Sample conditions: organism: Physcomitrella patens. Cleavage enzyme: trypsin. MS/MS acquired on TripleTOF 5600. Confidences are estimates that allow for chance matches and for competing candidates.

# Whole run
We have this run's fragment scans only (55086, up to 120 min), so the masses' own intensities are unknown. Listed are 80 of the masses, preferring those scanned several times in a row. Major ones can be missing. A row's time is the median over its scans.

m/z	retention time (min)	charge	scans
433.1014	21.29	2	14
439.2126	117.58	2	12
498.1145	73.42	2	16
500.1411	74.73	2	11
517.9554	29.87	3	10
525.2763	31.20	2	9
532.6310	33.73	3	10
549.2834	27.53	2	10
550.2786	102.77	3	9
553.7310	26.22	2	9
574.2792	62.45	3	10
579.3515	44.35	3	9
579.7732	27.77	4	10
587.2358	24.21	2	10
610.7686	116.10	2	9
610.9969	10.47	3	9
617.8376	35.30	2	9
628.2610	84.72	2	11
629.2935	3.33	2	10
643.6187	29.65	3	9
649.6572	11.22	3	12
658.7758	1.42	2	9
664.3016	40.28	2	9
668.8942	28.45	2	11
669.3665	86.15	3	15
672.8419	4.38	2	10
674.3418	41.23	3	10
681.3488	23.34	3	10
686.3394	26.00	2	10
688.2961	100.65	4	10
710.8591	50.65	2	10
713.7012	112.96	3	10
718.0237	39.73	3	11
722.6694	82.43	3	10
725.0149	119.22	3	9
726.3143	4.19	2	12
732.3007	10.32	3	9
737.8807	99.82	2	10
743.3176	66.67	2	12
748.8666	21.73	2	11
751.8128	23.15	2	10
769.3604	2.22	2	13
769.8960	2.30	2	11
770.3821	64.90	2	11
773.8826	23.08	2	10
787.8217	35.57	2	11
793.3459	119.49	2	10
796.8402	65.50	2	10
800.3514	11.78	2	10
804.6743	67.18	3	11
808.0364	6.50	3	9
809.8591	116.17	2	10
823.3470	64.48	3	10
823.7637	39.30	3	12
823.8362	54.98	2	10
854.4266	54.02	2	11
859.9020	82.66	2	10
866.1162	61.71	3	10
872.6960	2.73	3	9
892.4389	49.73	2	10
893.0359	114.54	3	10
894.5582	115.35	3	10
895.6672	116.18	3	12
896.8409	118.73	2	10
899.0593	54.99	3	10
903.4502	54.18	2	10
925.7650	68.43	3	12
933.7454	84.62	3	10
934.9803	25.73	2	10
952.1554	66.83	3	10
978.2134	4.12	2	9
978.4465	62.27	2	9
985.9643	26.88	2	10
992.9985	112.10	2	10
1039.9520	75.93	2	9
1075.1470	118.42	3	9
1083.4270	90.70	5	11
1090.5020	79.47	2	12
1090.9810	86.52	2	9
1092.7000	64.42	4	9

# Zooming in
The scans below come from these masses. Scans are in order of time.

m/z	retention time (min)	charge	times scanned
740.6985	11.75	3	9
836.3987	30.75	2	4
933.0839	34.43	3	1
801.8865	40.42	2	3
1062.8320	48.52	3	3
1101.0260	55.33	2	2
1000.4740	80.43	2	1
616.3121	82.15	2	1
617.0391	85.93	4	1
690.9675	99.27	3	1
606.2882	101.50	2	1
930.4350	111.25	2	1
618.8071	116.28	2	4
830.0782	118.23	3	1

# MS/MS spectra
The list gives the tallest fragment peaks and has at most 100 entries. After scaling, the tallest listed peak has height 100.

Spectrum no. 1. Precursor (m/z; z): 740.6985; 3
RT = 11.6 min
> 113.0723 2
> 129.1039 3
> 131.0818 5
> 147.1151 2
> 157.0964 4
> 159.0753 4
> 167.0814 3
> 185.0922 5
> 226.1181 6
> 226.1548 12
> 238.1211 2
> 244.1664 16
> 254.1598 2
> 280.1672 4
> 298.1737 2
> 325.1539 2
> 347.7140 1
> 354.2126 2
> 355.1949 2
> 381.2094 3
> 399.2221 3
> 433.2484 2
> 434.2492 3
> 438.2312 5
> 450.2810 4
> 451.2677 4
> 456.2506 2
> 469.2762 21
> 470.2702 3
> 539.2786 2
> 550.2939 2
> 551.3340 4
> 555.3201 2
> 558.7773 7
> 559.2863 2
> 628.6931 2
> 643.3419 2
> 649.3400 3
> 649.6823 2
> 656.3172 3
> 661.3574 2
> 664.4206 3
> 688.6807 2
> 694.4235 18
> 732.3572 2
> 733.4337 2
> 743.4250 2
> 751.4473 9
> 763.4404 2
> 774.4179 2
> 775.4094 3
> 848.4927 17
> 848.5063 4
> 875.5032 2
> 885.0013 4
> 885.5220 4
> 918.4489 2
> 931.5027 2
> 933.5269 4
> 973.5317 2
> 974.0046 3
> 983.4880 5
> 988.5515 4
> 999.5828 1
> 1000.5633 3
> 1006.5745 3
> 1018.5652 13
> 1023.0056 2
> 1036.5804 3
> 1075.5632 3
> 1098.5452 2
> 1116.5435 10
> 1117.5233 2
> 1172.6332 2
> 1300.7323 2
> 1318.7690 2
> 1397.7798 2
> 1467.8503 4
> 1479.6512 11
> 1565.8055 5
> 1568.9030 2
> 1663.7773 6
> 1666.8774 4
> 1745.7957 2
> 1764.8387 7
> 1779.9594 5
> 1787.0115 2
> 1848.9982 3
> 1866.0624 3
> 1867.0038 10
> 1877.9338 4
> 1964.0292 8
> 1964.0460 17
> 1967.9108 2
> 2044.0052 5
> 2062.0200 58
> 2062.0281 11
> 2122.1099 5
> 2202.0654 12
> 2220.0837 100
Peak assignments: parent = 2220.0837, y18 = 2062.0200, y4 = 469.2762, y6 = 694.4235, y2 = 244.1664, y10-H3PO4 = 1018.5652, y2-H2O = 226.1548, y17-H3PO4 = 1867.0038, y10 = 1116.5435, y18-H3PO4 = 1964.0292, y10 2+ = 558.7773, y15 = 1764.8387, a2 = 131.0818, y16-H3PO4 = 1779.9594, y18-H2O = 2044.0052, y14-H2O = 1565.8055, b5-H2O = 438.2312, y4-H2O = 451.2677, y15-H3PO4 = 1666.8774, b2 = 159.0753, y16 = 1877.9338, int(TPSL) = 399.2221, b10-H3PO4 = 1006.5745, y1-H2O = 129.1039, b6-H3PO4 = 539.2786, y7-H3PO4 = 763.4404, b5 = 456.2506, y18-NH3 2+ = 1023.0056, y3-H2O = 354.2126, y1 = 147.1151, b4-H2O = 325.1539, y10-H2O = 1098.5452, y3-NH3 = 355.1949, y14-H3PO4 2+ = 743.4250, y8 = 918.4489, b3-H2O = 238.1211, y6 2+ = 347.7140
Candidate peptides:
#1 GTPSLT(ph)PRLTPTGS(ph)PKPQPK (prob. 0.65)
#2 GTPSLTPRLT(ph)PTGS(ph)PKPQPK (prob. 0.30)
Too few site-determining ions to place the modification firmly.

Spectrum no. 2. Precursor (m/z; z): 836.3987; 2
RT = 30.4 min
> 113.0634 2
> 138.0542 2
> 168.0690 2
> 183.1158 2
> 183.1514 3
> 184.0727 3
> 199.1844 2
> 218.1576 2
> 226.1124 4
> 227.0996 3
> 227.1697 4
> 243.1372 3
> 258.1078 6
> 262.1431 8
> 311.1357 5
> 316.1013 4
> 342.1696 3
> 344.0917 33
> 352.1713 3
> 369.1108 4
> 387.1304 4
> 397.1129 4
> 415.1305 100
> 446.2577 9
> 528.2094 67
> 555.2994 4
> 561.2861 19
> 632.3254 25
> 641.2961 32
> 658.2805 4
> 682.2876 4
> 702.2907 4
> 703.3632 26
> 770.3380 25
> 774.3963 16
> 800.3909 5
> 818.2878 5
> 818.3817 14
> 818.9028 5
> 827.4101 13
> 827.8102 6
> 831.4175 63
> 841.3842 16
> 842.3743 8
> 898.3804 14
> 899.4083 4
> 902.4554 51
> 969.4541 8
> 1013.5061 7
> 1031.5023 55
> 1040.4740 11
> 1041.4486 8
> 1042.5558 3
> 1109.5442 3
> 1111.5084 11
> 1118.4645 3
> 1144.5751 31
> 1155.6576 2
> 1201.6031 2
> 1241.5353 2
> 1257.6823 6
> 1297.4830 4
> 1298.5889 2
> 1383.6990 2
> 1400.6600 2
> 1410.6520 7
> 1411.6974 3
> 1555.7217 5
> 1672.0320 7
Peak assignments: b4 = 415.1305, b5 = 528.2094, y9 = 831.4175, y11 = 1031.5023, y10 = 902.4554, b3 = 344.0917, b6 = 641.2961, y12 = 1144.5751, y7 = 703.3632, y6 = 632.3254, b7 = 770.3380, y5 = 561.2861, b8 = 841.3842, y8 = 774.3963, b9 = 898.3804, b12 = 1111.5084, b11 = 1040.4740, y4 = 446.2577, y2 = 262.1431, y11-H2O = 1013.5061, b15 = 1410.6520, int(EAG) = 258.1078, y13 = 1257.6823, a4 = 387.1304, b4-H2O = 397.1129, a3 = 316.1013
Candidate peptides:
#1 C(pyrocam)AEALLEAGAAADALDK (prob. 0.70)

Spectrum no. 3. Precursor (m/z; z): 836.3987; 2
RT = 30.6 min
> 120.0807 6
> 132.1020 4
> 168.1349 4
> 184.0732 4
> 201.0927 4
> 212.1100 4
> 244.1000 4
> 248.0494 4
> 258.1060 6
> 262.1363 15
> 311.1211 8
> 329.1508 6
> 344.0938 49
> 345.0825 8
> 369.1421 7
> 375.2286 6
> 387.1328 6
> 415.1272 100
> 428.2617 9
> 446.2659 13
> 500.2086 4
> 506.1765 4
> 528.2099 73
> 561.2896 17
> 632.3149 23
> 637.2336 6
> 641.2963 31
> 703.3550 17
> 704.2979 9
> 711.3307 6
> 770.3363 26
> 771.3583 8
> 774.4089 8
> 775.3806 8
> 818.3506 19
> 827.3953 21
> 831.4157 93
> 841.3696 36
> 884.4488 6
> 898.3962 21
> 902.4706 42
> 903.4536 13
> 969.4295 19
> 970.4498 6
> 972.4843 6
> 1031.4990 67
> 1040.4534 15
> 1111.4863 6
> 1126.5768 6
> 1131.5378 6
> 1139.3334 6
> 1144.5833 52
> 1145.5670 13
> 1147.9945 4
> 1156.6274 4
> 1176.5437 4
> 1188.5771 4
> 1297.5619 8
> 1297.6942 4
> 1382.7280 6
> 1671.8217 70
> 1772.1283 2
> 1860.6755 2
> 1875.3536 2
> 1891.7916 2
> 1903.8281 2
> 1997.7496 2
Peak assignments: b4 = 415.1272, y9 = 831.4157, b5 = 528.2099, y11 = 1031.4990, y12 = 1144.5833, b3 = 344.0938, y10 = 902.4706, b8 = 841.3696, b6 = 641.2963, b7 = 770.3363, y6 = 632.3149, parent-H2O 2+ = 827.3953, b9 = 898.3962, b10 = 969.4295, y7 = 703.3550, y5 = 561.2896, b11 = 1040.4534, y2 = 262.1363, y4 = 446.2659, y8 = 774.4089, b14 = 1297.5619, int(EAG) = 258.1060, y3 = 375.2286, a4 = 387.1328, y10-H2O = 884.4488, y12-H2O = 1126.5768
Candidate peptides:
#1 C(pyrocam)AEALLEAGAAADALDK (prob. 0.70)

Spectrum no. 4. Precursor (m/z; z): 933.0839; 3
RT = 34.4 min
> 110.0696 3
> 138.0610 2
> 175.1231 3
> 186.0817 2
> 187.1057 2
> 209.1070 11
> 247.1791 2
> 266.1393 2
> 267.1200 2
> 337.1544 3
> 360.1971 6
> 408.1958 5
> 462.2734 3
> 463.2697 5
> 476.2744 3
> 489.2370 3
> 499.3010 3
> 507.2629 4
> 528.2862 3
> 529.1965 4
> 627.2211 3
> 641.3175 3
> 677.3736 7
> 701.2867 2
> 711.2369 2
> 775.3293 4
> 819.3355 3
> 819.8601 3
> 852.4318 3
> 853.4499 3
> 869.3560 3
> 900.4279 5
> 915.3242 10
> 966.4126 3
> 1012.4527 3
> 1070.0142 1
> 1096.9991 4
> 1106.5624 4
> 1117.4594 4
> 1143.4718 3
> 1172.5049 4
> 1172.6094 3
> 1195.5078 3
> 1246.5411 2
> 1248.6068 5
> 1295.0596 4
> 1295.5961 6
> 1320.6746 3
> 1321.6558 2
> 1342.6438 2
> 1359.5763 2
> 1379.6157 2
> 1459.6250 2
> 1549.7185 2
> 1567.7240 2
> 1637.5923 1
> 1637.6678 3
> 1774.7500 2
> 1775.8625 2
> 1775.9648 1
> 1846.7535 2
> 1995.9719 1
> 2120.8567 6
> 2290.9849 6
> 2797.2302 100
Peak assignments: parent = 2797.2302, b2 = 209.1070, b8 = 677.3736, y22 = 2290.9849, y4 = 360.1971, y20 = 2120.8567, b5 = 408.1958, parent-H3PO4 3+ = 900.4279, b13 = 1248.6068, y22-H3PO4 2+ = 1096.9991, y26 2+ = 1295.0596, b6 = 507.2629, y21 2+ = 1117.4594, y15 2+ = 775.3293, imm(H) = 110.0696, b4 = 337.1544, y9 = 852.4318, y23 2+ = 1195.5078, y14-NH3 2+ = 701.2867, b14 = 1379.6157, b18 = 1846.7535
Candidate peptides:
#1 AHGAAVGLPTEEDMGNS(ph)EVGHNALGAGR (prob. 0.90)

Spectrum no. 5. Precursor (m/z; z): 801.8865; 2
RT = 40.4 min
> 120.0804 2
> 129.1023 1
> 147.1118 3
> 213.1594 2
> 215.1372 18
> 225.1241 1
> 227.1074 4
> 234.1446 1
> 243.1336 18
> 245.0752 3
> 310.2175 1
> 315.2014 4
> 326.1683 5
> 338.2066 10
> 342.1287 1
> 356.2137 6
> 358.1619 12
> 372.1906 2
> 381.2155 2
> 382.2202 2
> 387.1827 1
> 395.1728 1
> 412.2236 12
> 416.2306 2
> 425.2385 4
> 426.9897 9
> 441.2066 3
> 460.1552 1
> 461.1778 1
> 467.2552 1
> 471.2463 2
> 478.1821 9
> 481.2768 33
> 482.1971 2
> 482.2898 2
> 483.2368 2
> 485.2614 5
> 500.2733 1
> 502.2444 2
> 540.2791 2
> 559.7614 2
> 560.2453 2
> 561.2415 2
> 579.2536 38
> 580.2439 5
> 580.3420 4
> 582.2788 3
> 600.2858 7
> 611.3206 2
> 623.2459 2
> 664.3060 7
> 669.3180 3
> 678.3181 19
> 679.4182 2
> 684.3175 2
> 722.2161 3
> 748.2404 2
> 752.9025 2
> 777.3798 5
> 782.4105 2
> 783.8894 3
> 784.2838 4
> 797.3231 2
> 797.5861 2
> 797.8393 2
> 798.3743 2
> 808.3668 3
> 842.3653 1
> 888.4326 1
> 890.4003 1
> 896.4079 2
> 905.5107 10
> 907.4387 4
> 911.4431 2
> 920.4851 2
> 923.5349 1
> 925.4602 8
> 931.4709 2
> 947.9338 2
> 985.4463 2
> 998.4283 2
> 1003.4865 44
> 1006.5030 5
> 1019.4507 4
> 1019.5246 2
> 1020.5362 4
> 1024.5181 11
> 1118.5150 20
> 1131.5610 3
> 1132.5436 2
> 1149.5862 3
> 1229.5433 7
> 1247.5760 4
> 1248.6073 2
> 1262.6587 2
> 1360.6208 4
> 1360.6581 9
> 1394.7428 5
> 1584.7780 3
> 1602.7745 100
Peak assignments: y9 = 1003.4865, y5 = 579.2536, y5-H3PO4 = 481.2768, y10 = 1118.5150, y6 = 678.3181, b2 = 243.1336, a2 = 215.1372, int(LED) = 358.1619, b9 = 1024.5181, y9-H3PO4 = 905.5107, b3-H2O = 338.2066, y12 = 1360.6581, b8 = 925.4602, b5 = 600.2858, y11-H2O = 1229.5433, b3 = 356.2137, b4 = 485.2614, int(PEV) = 326.1683, b9-H2O = 1006.5030, y7 = 777.3798, b8-H2O = 907.4387, y10-H3PO4 = 1020.5362, y6-H3PO4 = 580.3420, y11 = 1247.5760, y3 = 315.2014, int(PEVV) = 425.2385, b7-H2O = 808.3668, y11-H3PO4 = 1149.5862, y1 = 147.1118, b5-H2O = 582.2788, int(ED) = 245.0752, int(ILED) = 471.2463, y10 2+ = 559.7614, y7-H3PO4 = 679.4182, y4 = 482.1971, y5-H2O = 561.2415, parent-H3PO4 2+ = 752.9025, y9 2+ = 502.2444, y12-H3PO4 = 1262.6587, y1-H2O = 129.1023, b2-H2O = 225.1241, int(EDP) = 342.1287, int(VPS(ph)P) = 461.1778, b4-H2O = 467.2552, y8-H2O = 888.4326
Candidate peptides:
#1 EILEDPEVVPS(ph)PAK (prob. 0.99)

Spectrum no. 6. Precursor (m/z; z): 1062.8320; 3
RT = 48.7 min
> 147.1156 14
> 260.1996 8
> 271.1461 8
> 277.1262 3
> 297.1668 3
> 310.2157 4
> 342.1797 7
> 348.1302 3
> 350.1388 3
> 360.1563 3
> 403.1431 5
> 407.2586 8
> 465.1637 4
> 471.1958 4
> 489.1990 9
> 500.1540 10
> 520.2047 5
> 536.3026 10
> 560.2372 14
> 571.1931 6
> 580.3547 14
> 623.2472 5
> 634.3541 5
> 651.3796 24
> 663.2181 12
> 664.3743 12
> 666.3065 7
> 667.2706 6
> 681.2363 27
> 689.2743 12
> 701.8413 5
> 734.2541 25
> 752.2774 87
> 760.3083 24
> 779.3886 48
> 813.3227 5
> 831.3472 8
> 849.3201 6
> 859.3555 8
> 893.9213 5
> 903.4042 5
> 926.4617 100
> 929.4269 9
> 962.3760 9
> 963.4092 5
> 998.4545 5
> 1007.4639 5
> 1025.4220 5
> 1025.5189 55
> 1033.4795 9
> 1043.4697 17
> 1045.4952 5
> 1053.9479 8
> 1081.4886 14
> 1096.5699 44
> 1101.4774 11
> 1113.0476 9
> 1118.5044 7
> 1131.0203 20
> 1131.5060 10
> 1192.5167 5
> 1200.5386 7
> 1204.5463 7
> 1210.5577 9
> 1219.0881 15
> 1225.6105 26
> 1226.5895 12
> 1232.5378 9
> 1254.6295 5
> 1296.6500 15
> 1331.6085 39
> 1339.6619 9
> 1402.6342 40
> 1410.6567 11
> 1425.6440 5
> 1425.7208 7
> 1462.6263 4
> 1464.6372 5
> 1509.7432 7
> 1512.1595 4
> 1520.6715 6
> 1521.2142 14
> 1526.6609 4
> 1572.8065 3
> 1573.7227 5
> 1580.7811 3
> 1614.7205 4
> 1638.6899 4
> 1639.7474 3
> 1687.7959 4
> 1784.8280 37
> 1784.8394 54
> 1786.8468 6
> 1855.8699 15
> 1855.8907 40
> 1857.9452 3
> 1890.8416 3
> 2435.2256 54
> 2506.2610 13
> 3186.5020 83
Peak assignments: y7 = 926.4617, b7 = 752.2774, y8 = 1025.5189, y15 = 1784.8394, y22 = 2435.2256, y6 = 779.3886, y9 = 1096.5699, b14 = 1402.6342, b13 = 1331.6085, b6 = 681.2363, y10 = 1225.6105, b7-H2O = 734.2541, b10-H2O = 1043.4697, y11 = 1296.6500, y16 = 1855.8699, int(PDFEA) = 560.2372, y1 = 147.1156, y23 = 2506.2610, y5 = 664.3743, b6-H2O = 663.2181, int(PDFEAE) = 689.2743, b5-H2O = 500.1540, y4 = 536.3026, int(PDFE) = 489.1990, y20 2+ = 1113.0476, b12 = 1232.5378, y2 = 260.1996, y3 = 407.2586, a12 = 1204.5463, b11 = 1118.5044, int(GNVA) = 342.1797, b8 = 849.3201, b4 = 403.1431, int(FDQE) = 520.2047, int(DDYA) = 465.1637, b16 = 1614.7205, y14 = 1687.7959, b18 = 1890.8416, int(PDF) = 360.1563
Candidate peptides:
#1 SAEDDYAPLVGNVAPDFEAEAVFDQEFIK (prob. 0.99)

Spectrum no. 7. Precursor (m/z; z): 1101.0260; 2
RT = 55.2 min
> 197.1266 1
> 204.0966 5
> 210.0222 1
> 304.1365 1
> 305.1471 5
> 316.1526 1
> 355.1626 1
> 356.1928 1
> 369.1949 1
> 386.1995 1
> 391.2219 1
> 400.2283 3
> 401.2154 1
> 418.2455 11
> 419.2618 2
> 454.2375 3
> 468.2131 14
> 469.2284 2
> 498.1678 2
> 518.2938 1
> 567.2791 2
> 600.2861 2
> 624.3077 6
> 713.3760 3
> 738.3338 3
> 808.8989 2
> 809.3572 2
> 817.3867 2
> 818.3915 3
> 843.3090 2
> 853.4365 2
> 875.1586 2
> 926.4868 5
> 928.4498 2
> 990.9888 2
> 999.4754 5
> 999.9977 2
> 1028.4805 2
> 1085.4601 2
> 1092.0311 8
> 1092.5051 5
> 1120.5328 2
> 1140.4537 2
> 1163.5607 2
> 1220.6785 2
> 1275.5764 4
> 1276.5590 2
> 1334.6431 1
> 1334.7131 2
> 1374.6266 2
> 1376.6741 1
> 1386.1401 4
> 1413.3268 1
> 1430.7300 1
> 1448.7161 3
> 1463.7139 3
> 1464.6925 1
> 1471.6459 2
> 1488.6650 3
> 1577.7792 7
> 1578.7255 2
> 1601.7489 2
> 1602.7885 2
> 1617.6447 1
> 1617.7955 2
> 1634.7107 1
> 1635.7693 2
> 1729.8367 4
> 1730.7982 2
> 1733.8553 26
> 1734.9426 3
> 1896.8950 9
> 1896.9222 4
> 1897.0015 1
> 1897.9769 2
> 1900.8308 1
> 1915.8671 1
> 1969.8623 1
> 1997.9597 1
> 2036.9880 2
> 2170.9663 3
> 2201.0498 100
Peak assignments: parent = 2201.0498, b17 = 1733.8553, y4 = 468.2131, parent-H2O 2+ = 1092.0311, b15 = 1577.7792, y6 = 624.3077, b19 2+ = 999.4754, y3 = 305.1471, b9 = 926.4868, y2 = 204.0966, parent-NH3 2+ = 1092.5051, y16 = 1729.8367, b18 = 1896.9222, y12 = 1275.5764, y7 = 738.3338, b5-H2O = 454.2375, b7 = 713.3760, b14 = 1463.7139, y14 = 1488.6650, y15 = 1601.7489, y5 = 567.2791, y13 = 1374.6266, b20-H2O = 2036.9880, b16-H2O 2+ = 808.8989, y14-NH3 = 1471.6459, b19 = 1997.9597, b4-H2O = 355.1626, int(QLN) = 356.1928
Candidate peptides:
#1 DVASVQLNVGHVDENGVYTGQ (prob. 0.99)

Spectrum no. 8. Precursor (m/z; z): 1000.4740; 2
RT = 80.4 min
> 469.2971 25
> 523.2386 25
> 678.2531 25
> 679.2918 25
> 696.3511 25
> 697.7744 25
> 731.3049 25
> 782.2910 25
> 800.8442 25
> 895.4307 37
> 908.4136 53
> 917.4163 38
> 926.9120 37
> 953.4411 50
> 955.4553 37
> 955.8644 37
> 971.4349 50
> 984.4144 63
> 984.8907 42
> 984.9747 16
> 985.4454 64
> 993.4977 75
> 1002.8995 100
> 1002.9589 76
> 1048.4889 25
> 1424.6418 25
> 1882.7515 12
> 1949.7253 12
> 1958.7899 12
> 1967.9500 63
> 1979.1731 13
Peak assignments: -
Candidate peptides: unidentified

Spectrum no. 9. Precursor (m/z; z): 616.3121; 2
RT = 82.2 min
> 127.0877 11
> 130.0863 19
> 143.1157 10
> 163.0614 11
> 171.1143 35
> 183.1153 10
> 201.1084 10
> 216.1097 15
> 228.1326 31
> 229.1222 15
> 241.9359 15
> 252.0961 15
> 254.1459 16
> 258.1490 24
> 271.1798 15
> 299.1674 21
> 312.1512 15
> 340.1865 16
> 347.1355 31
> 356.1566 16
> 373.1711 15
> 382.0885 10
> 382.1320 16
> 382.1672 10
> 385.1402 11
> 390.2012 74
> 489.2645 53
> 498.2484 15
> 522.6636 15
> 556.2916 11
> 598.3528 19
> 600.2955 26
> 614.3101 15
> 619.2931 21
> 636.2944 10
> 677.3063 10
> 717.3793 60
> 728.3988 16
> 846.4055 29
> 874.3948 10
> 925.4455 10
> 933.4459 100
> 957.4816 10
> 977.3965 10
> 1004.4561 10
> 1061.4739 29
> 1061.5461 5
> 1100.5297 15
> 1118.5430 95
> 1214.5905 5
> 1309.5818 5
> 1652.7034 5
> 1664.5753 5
Peak assignments: y8 = 933.4459, y11 = 1118.5430, y3 = 390.2012, y6 = 717.3793, y4 = 489.2645, b2 = 171.1143, b3 = 228.1326, y7 = 846.4055, y5-H2O = 600.2955, y2-H2O = 258.1490, b4 = 299.1674, y1-NH3 = 130.0863, y3-NH3 = 373.1711, b7 = 614.3101, y11-H2O = 1100.5297, a2 = 143.1157
Candidate peptides:
#1 IGGASEVEVNEK (prob. 0.99)

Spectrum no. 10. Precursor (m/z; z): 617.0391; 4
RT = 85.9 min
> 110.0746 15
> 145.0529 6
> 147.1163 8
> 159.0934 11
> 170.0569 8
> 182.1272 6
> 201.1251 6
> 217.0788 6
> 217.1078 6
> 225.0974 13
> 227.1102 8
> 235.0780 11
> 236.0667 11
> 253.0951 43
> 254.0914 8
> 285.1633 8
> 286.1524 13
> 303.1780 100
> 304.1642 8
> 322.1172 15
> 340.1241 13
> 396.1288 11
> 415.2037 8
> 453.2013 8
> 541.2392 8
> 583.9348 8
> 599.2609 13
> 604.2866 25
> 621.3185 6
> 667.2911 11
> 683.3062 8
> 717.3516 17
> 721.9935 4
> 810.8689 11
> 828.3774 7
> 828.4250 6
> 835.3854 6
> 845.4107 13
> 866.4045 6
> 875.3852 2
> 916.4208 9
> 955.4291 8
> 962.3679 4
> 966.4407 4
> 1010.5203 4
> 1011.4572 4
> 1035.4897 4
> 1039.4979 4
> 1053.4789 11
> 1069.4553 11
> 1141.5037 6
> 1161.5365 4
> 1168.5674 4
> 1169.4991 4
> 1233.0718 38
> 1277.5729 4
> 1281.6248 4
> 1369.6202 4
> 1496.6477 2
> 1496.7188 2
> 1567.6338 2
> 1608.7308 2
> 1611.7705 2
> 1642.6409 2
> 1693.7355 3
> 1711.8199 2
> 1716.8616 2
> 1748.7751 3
Peak assignments: y2 = 303.1780, b2 = 253.0951, parent 2+ = 1233.0718, y4 = 604.2866, b3-H2O = 322.1172, y6 = 845.4107, b3 = 340.1241, a2 = 225.0974, y2-NH3 = 286.1524, imm(W) = 159.0934, b2-H2O = 235.0780, b13 2+ = 810.8689, b4 2+ = 227.1102, b4 = 453.2013, b16 3+ = 683.3062, int(SL) = 201.1251, y12 2+ = 835.3854, b14 = 1748.7751
Candidate peptides:
#1 DHSLVDETDRHWEQIWDQR (prob. 0.99)

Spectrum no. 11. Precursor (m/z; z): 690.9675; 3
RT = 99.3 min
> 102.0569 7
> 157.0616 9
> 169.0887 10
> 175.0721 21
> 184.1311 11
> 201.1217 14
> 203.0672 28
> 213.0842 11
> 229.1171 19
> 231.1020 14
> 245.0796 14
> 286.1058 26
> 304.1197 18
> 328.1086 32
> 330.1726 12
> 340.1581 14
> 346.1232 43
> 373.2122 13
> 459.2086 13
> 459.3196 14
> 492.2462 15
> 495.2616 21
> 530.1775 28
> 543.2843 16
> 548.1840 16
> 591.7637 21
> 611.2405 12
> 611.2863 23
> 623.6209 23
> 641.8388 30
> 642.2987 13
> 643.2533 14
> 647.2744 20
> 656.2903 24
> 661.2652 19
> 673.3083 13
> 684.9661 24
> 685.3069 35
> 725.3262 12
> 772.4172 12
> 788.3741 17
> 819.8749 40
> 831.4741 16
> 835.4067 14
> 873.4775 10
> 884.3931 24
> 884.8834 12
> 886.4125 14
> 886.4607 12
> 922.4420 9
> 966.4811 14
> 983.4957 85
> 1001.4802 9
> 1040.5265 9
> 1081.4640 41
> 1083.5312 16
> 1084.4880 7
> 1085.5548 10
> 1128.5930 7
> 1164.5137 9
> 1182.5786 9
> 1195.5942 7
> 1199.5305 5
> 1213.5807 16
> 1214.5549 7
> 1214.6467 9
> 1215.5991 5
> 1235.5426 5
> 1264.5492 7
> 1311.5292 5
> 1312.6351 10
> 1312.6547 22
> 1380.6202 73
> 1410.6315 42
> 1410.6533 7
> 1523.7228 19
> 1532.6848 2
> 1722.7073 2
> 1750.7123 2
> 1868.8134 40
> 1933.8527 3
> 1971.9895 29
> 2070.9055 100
Peak assignments: parent = 2070.9055, y9-H3PO4 = 983.4957, int(DTE) = 346.1232, y12 = 1410.6315, y9 = 1081.4640, y14 2+ = 819.8749, y16 = 1868.8134, parent-H2O 3+ isotope = 685.3069, b2 = 203.0672, b5-H2O = 530.1775, b3-H2O = 286.1058, y15 2+ = 884.3931, parent-H2O 3+ = 684.9661, y11 2+ = 656.2903, y16 3+ = 623.6209, y12-H3PO4 = 1312.6547, a2 = 175.0721, y10 2+ = 591.7637, y11-H2O 2+ = 647.2744, int(DI) = 229.1171, b6 = 661.2652, y13 = 1523.7228, b3 = 304.1197, y11-H3PO4 = 1213.5807, b5 = 548.1840, y9-H3PO4 2+ = 492.2462, int(ED) = 245.0796, b6-H2O = 643.2533, y15-H3PO4 2+ = 835.4067, y3 = 373.2122, int(TEDI) = 459.2086, y10-H2O = 1164.5137, imm(E) = 102.0569
Candidate peptides:
#1 SDTEDIVETPNSSRS(ph)PEK (prob. 0.75)
#2 SDTEDIVETPNSS(ph)RSPEK (prob. 0.15)
#3 SDTEDIVETPNS(ph)SRSPEK (prob. 0.10)
Too few site-determining ions to place the modification firmly.

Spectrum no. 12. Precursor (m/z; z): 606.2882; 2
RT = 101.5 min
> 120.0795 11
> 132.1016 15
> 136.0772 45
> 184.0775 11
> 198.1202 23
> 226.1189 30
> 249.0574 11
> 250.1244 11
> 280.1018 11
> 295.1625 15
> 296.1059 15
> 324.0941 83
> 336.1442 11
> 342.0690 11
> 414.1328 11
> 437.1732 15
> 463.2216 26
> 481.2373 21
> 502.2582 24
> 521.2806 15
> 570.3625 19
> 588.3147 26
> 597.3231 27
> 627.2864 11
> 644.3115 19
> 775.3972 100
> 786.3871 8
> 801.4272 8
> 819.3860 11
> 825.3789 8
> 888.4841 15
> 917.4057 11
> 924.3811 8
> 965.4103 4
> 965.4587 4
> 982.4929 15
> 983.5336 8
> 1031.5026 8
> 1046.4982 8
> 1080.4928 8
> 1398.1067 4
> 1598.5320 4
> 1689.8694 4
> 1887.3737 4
Peak assignments: y7 = 775.3972, b3 = 324.0941, imm(Y) = 136.0772, b3-H3PO4 = 226.1189, int(PGPTQ) = 481.2373, y1 = 132.1016, y2 = 295.1625, a3 = 296.1059, b4 = 437.1732, y8 = 888.4841, b10-H3PO4 = 982.4929, b9 = 917.4057, b10 = 1080.4928
Candidate peptides:
#1 S(ph)GVLPGPTQYI (prob. 0.90)

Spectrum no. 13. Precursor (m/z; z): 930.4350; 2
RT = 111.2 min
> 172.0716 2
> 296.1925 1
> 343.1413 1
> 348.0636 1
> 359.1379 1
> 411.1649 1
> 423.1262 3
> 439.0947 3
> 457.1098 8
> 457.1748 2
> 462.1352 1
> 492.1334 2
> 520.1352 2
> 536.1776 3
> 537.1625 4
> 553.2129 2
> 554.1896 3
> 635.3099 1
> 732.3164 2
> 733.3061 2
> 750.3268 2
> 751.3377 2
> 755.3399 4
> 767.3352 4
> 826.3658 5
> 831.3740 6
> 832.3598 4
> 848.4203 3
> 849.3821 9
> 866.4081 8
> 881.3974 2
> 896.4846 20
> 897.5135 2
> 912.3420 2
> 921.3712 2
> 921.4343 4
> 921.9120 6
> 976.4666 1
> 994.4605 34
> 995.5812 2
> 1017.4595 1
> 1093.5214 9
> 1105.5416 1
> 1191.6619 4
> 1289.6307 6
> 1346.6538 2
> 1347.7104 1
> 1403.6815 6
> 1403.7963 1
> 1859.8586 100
Peak assignments: parent = 1859.8586, y10 = 994.4605, y10-H3PO4 = 896.4846, b10-NH3 = 849.3821, y11 = 1093.5214, b10 = 866.4081, parent-NH3 2+ = 921.9120, y15 = 1403.6815, y13 = 1289.6307, y8 = 826.3658, y7 = 755.3399, y13-H3PO4 = 1191.6619, parent-H2O 2+ = 921.4343, b9 = 767.3352, b7-NH3 = 554.1896, y14 = 1346.6538, b5 = 457.1748, b2 = 172.0716, b7-H2O = 553.2129, b9-NH3 = 750.3268, y10-H2O = 976.4666, y3 = 411.1649, b12-NH3 = 1017.4595, b13 = 1105.5416, b4 = 343.1413
Candidate peptides:
#1 NGNGNGGPVVPAAGTSVS(ph)PK (prob. 0.95)

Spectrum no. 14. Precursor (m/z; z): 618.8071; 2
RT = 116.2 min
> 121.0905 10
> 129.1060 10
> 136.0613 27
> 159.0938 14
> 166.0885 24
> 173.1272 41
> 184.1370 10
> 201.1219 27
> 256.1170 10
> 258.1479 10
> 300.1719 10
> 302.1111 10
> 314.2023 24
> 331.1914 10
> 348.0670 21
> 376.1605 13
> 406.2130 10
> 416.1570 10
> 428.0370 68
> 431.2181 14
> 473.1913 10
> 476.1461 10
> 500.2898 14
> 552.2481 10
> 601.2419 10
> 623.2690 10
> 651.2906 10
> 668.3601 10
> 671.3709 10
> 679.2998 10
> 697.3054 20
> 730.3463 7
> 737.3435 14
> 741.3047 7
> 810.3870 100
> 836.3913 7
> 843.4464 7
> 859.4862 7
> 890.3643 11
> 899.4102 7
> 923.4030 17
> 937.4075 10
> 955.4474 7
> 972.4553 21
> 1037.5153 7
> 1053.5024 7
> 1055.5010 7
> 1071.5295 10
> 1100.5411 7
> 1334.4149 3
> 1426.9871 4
Peak assignments: a2 = 173.1272, b2 = 201.1219, y1 = 166.0885, b3 = 314.2023, b9 = 972.4553, y8 = 923.4030, imm(W) = 159.0938, b4 = 500.2898, int(NGPM(ox)) = 416.1570, b10 = 1071.5295, b10-H2O = 1053.5024, b9-NH3 = 955.4474
Candidate peptides:
#1 TVLWNGPM(ox)GVF (prob. 0.95)

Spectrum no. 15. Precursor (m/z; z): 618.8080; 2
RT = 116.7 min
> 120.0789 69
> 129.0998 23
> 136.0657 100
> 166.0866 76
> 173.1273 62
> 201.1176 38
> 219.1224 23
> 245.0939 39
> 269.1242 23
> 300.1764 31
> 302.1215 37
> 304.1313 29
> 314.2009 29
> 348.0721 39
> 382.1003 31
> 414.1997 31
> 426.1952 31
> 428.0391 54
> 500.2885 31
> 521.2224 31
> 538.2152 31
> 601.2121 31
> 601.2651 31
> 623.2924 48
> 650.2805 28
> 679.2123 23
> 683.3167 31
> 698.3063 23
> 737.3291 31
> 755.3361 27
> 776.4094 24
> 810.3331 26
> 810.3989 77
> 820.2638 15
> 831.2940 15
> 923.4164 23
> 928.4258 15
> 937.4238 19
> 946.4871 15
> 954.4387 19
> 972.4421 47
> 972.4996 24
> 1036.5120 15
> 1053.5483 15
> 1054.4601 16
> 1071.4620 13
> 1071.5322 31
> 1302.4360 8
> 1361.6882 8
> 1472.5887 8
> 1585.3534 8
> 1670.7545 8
Same precursor as scan 14. Recurring here: that scan's b4, b9, b10, y1 and y8.
Peak assignments: y1 = 166.0866, imm(F) = 120.0789, a2 = 173.1273, y6 = 623.2924, b9 = 972.4421, b10 = 1071.5322, b4 = 500.2885, y7 = 737.3291, int(M(ox)GV) = 304.1313, y9-CH4SO = 972.4996, int(NGP) = 269.1242, y8 = 923.4164, b9-H2O = 954.4387, y9 = 1036.5120
Candidate peptides:
#1 TVLWNGPM(ox)GVF (prob. 0.98)

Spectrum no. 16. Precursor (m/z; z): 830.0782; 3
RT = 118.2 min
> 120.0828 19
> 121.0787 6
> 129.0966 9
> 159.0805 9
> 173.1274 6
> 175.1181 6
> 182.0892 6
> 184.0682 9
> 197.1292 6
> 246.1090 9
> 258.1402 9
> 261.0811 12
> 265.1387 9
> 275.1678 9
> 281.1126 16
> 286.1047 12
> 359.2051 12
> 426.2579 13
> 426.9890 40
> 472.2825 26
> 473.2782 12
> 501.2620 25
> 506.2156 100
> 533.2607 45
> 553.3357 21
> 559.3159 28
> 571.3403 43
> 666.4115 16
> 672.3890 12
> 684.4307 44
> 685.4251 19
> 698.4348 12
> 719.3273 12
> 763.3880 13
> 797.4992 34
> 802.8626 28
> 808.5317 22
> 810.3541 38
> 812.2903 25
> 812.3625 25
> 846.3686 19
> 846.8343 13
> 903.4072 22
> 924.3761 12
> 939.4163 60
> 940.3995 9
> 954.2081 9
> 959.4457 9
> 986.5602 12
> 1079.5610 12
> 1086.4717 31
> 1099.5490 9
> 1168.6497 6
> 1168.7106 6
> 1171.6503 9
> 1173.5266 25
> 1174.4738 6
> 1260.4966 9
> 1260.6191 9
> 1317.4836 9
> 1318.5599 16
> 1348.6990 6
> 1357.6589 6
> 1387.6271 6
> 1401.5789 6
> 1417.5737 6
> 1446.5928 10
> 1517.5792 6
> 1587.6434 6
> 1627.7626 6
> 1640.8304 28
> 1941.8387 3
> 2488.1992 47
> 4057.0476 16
Peak assignments: y8 = 939.4163, parent = 2488.1992, y5 = 533.2607, b7 = 684.4307, b6 = 571.3403, y7 = 810.3541, b8 = 797.4992, y9 = 1086.4717, y10 = 1173.5266, b6-H2O = 553.3357, y16 2+ = 846.3686, imm(F) = 120.0828, b7-H2O = 666.4115, y13 = 1446.5928, int(SSA) = 246.1090, y3-NH3 = 258.1402, y3 = 275.1678, y18 2+ = 959.4457, b12 = 1171.6503, a2 = 173.1274, y15-NH3 = 1587.6434
Candidate peptides:
#1 LSSAVLLLSSAEGSSFENYEEAGK (prob. 0.90)

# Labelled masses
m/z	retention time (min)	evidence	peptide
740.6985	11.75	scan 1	GTPSLT(ph)PRLTPTGS(ph)PKPQPK (site uncertain)
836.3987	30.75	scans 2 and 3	C(pyrocam)AEALLEAGAAADALDK (uncertain)
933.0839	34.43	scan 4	AHGAAVGLPTEEDMGNS(ph)EVGHNALGAGR
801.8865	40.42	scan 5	EILEDPEVVPS(ph)PAK
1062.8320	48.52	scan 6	SAEDDYAPLVGNVAPDFEAEAVFDQEFIK
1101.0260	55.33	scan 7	DVASVQLNVGHVDENGVYTGQ
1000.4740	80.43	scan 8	unknown
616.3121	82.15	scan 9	IGGASEVEVNEK
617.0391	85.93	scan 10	DHSLVDETDRHWEQIWDQR
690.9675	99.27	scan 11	SDTEDIVETPNSSRS(ph)PEK (site uncertain)
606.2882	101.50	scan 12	S(ph)GVLPGPTQYI
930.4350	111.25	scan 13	NGNGNGGPVVPAAGTSVS(ph)PK
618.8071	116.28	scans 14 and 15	TVLWNGPM(ox)GVF
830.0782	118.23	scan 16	LSSAVLLLSSAEGSSFENYEEAGK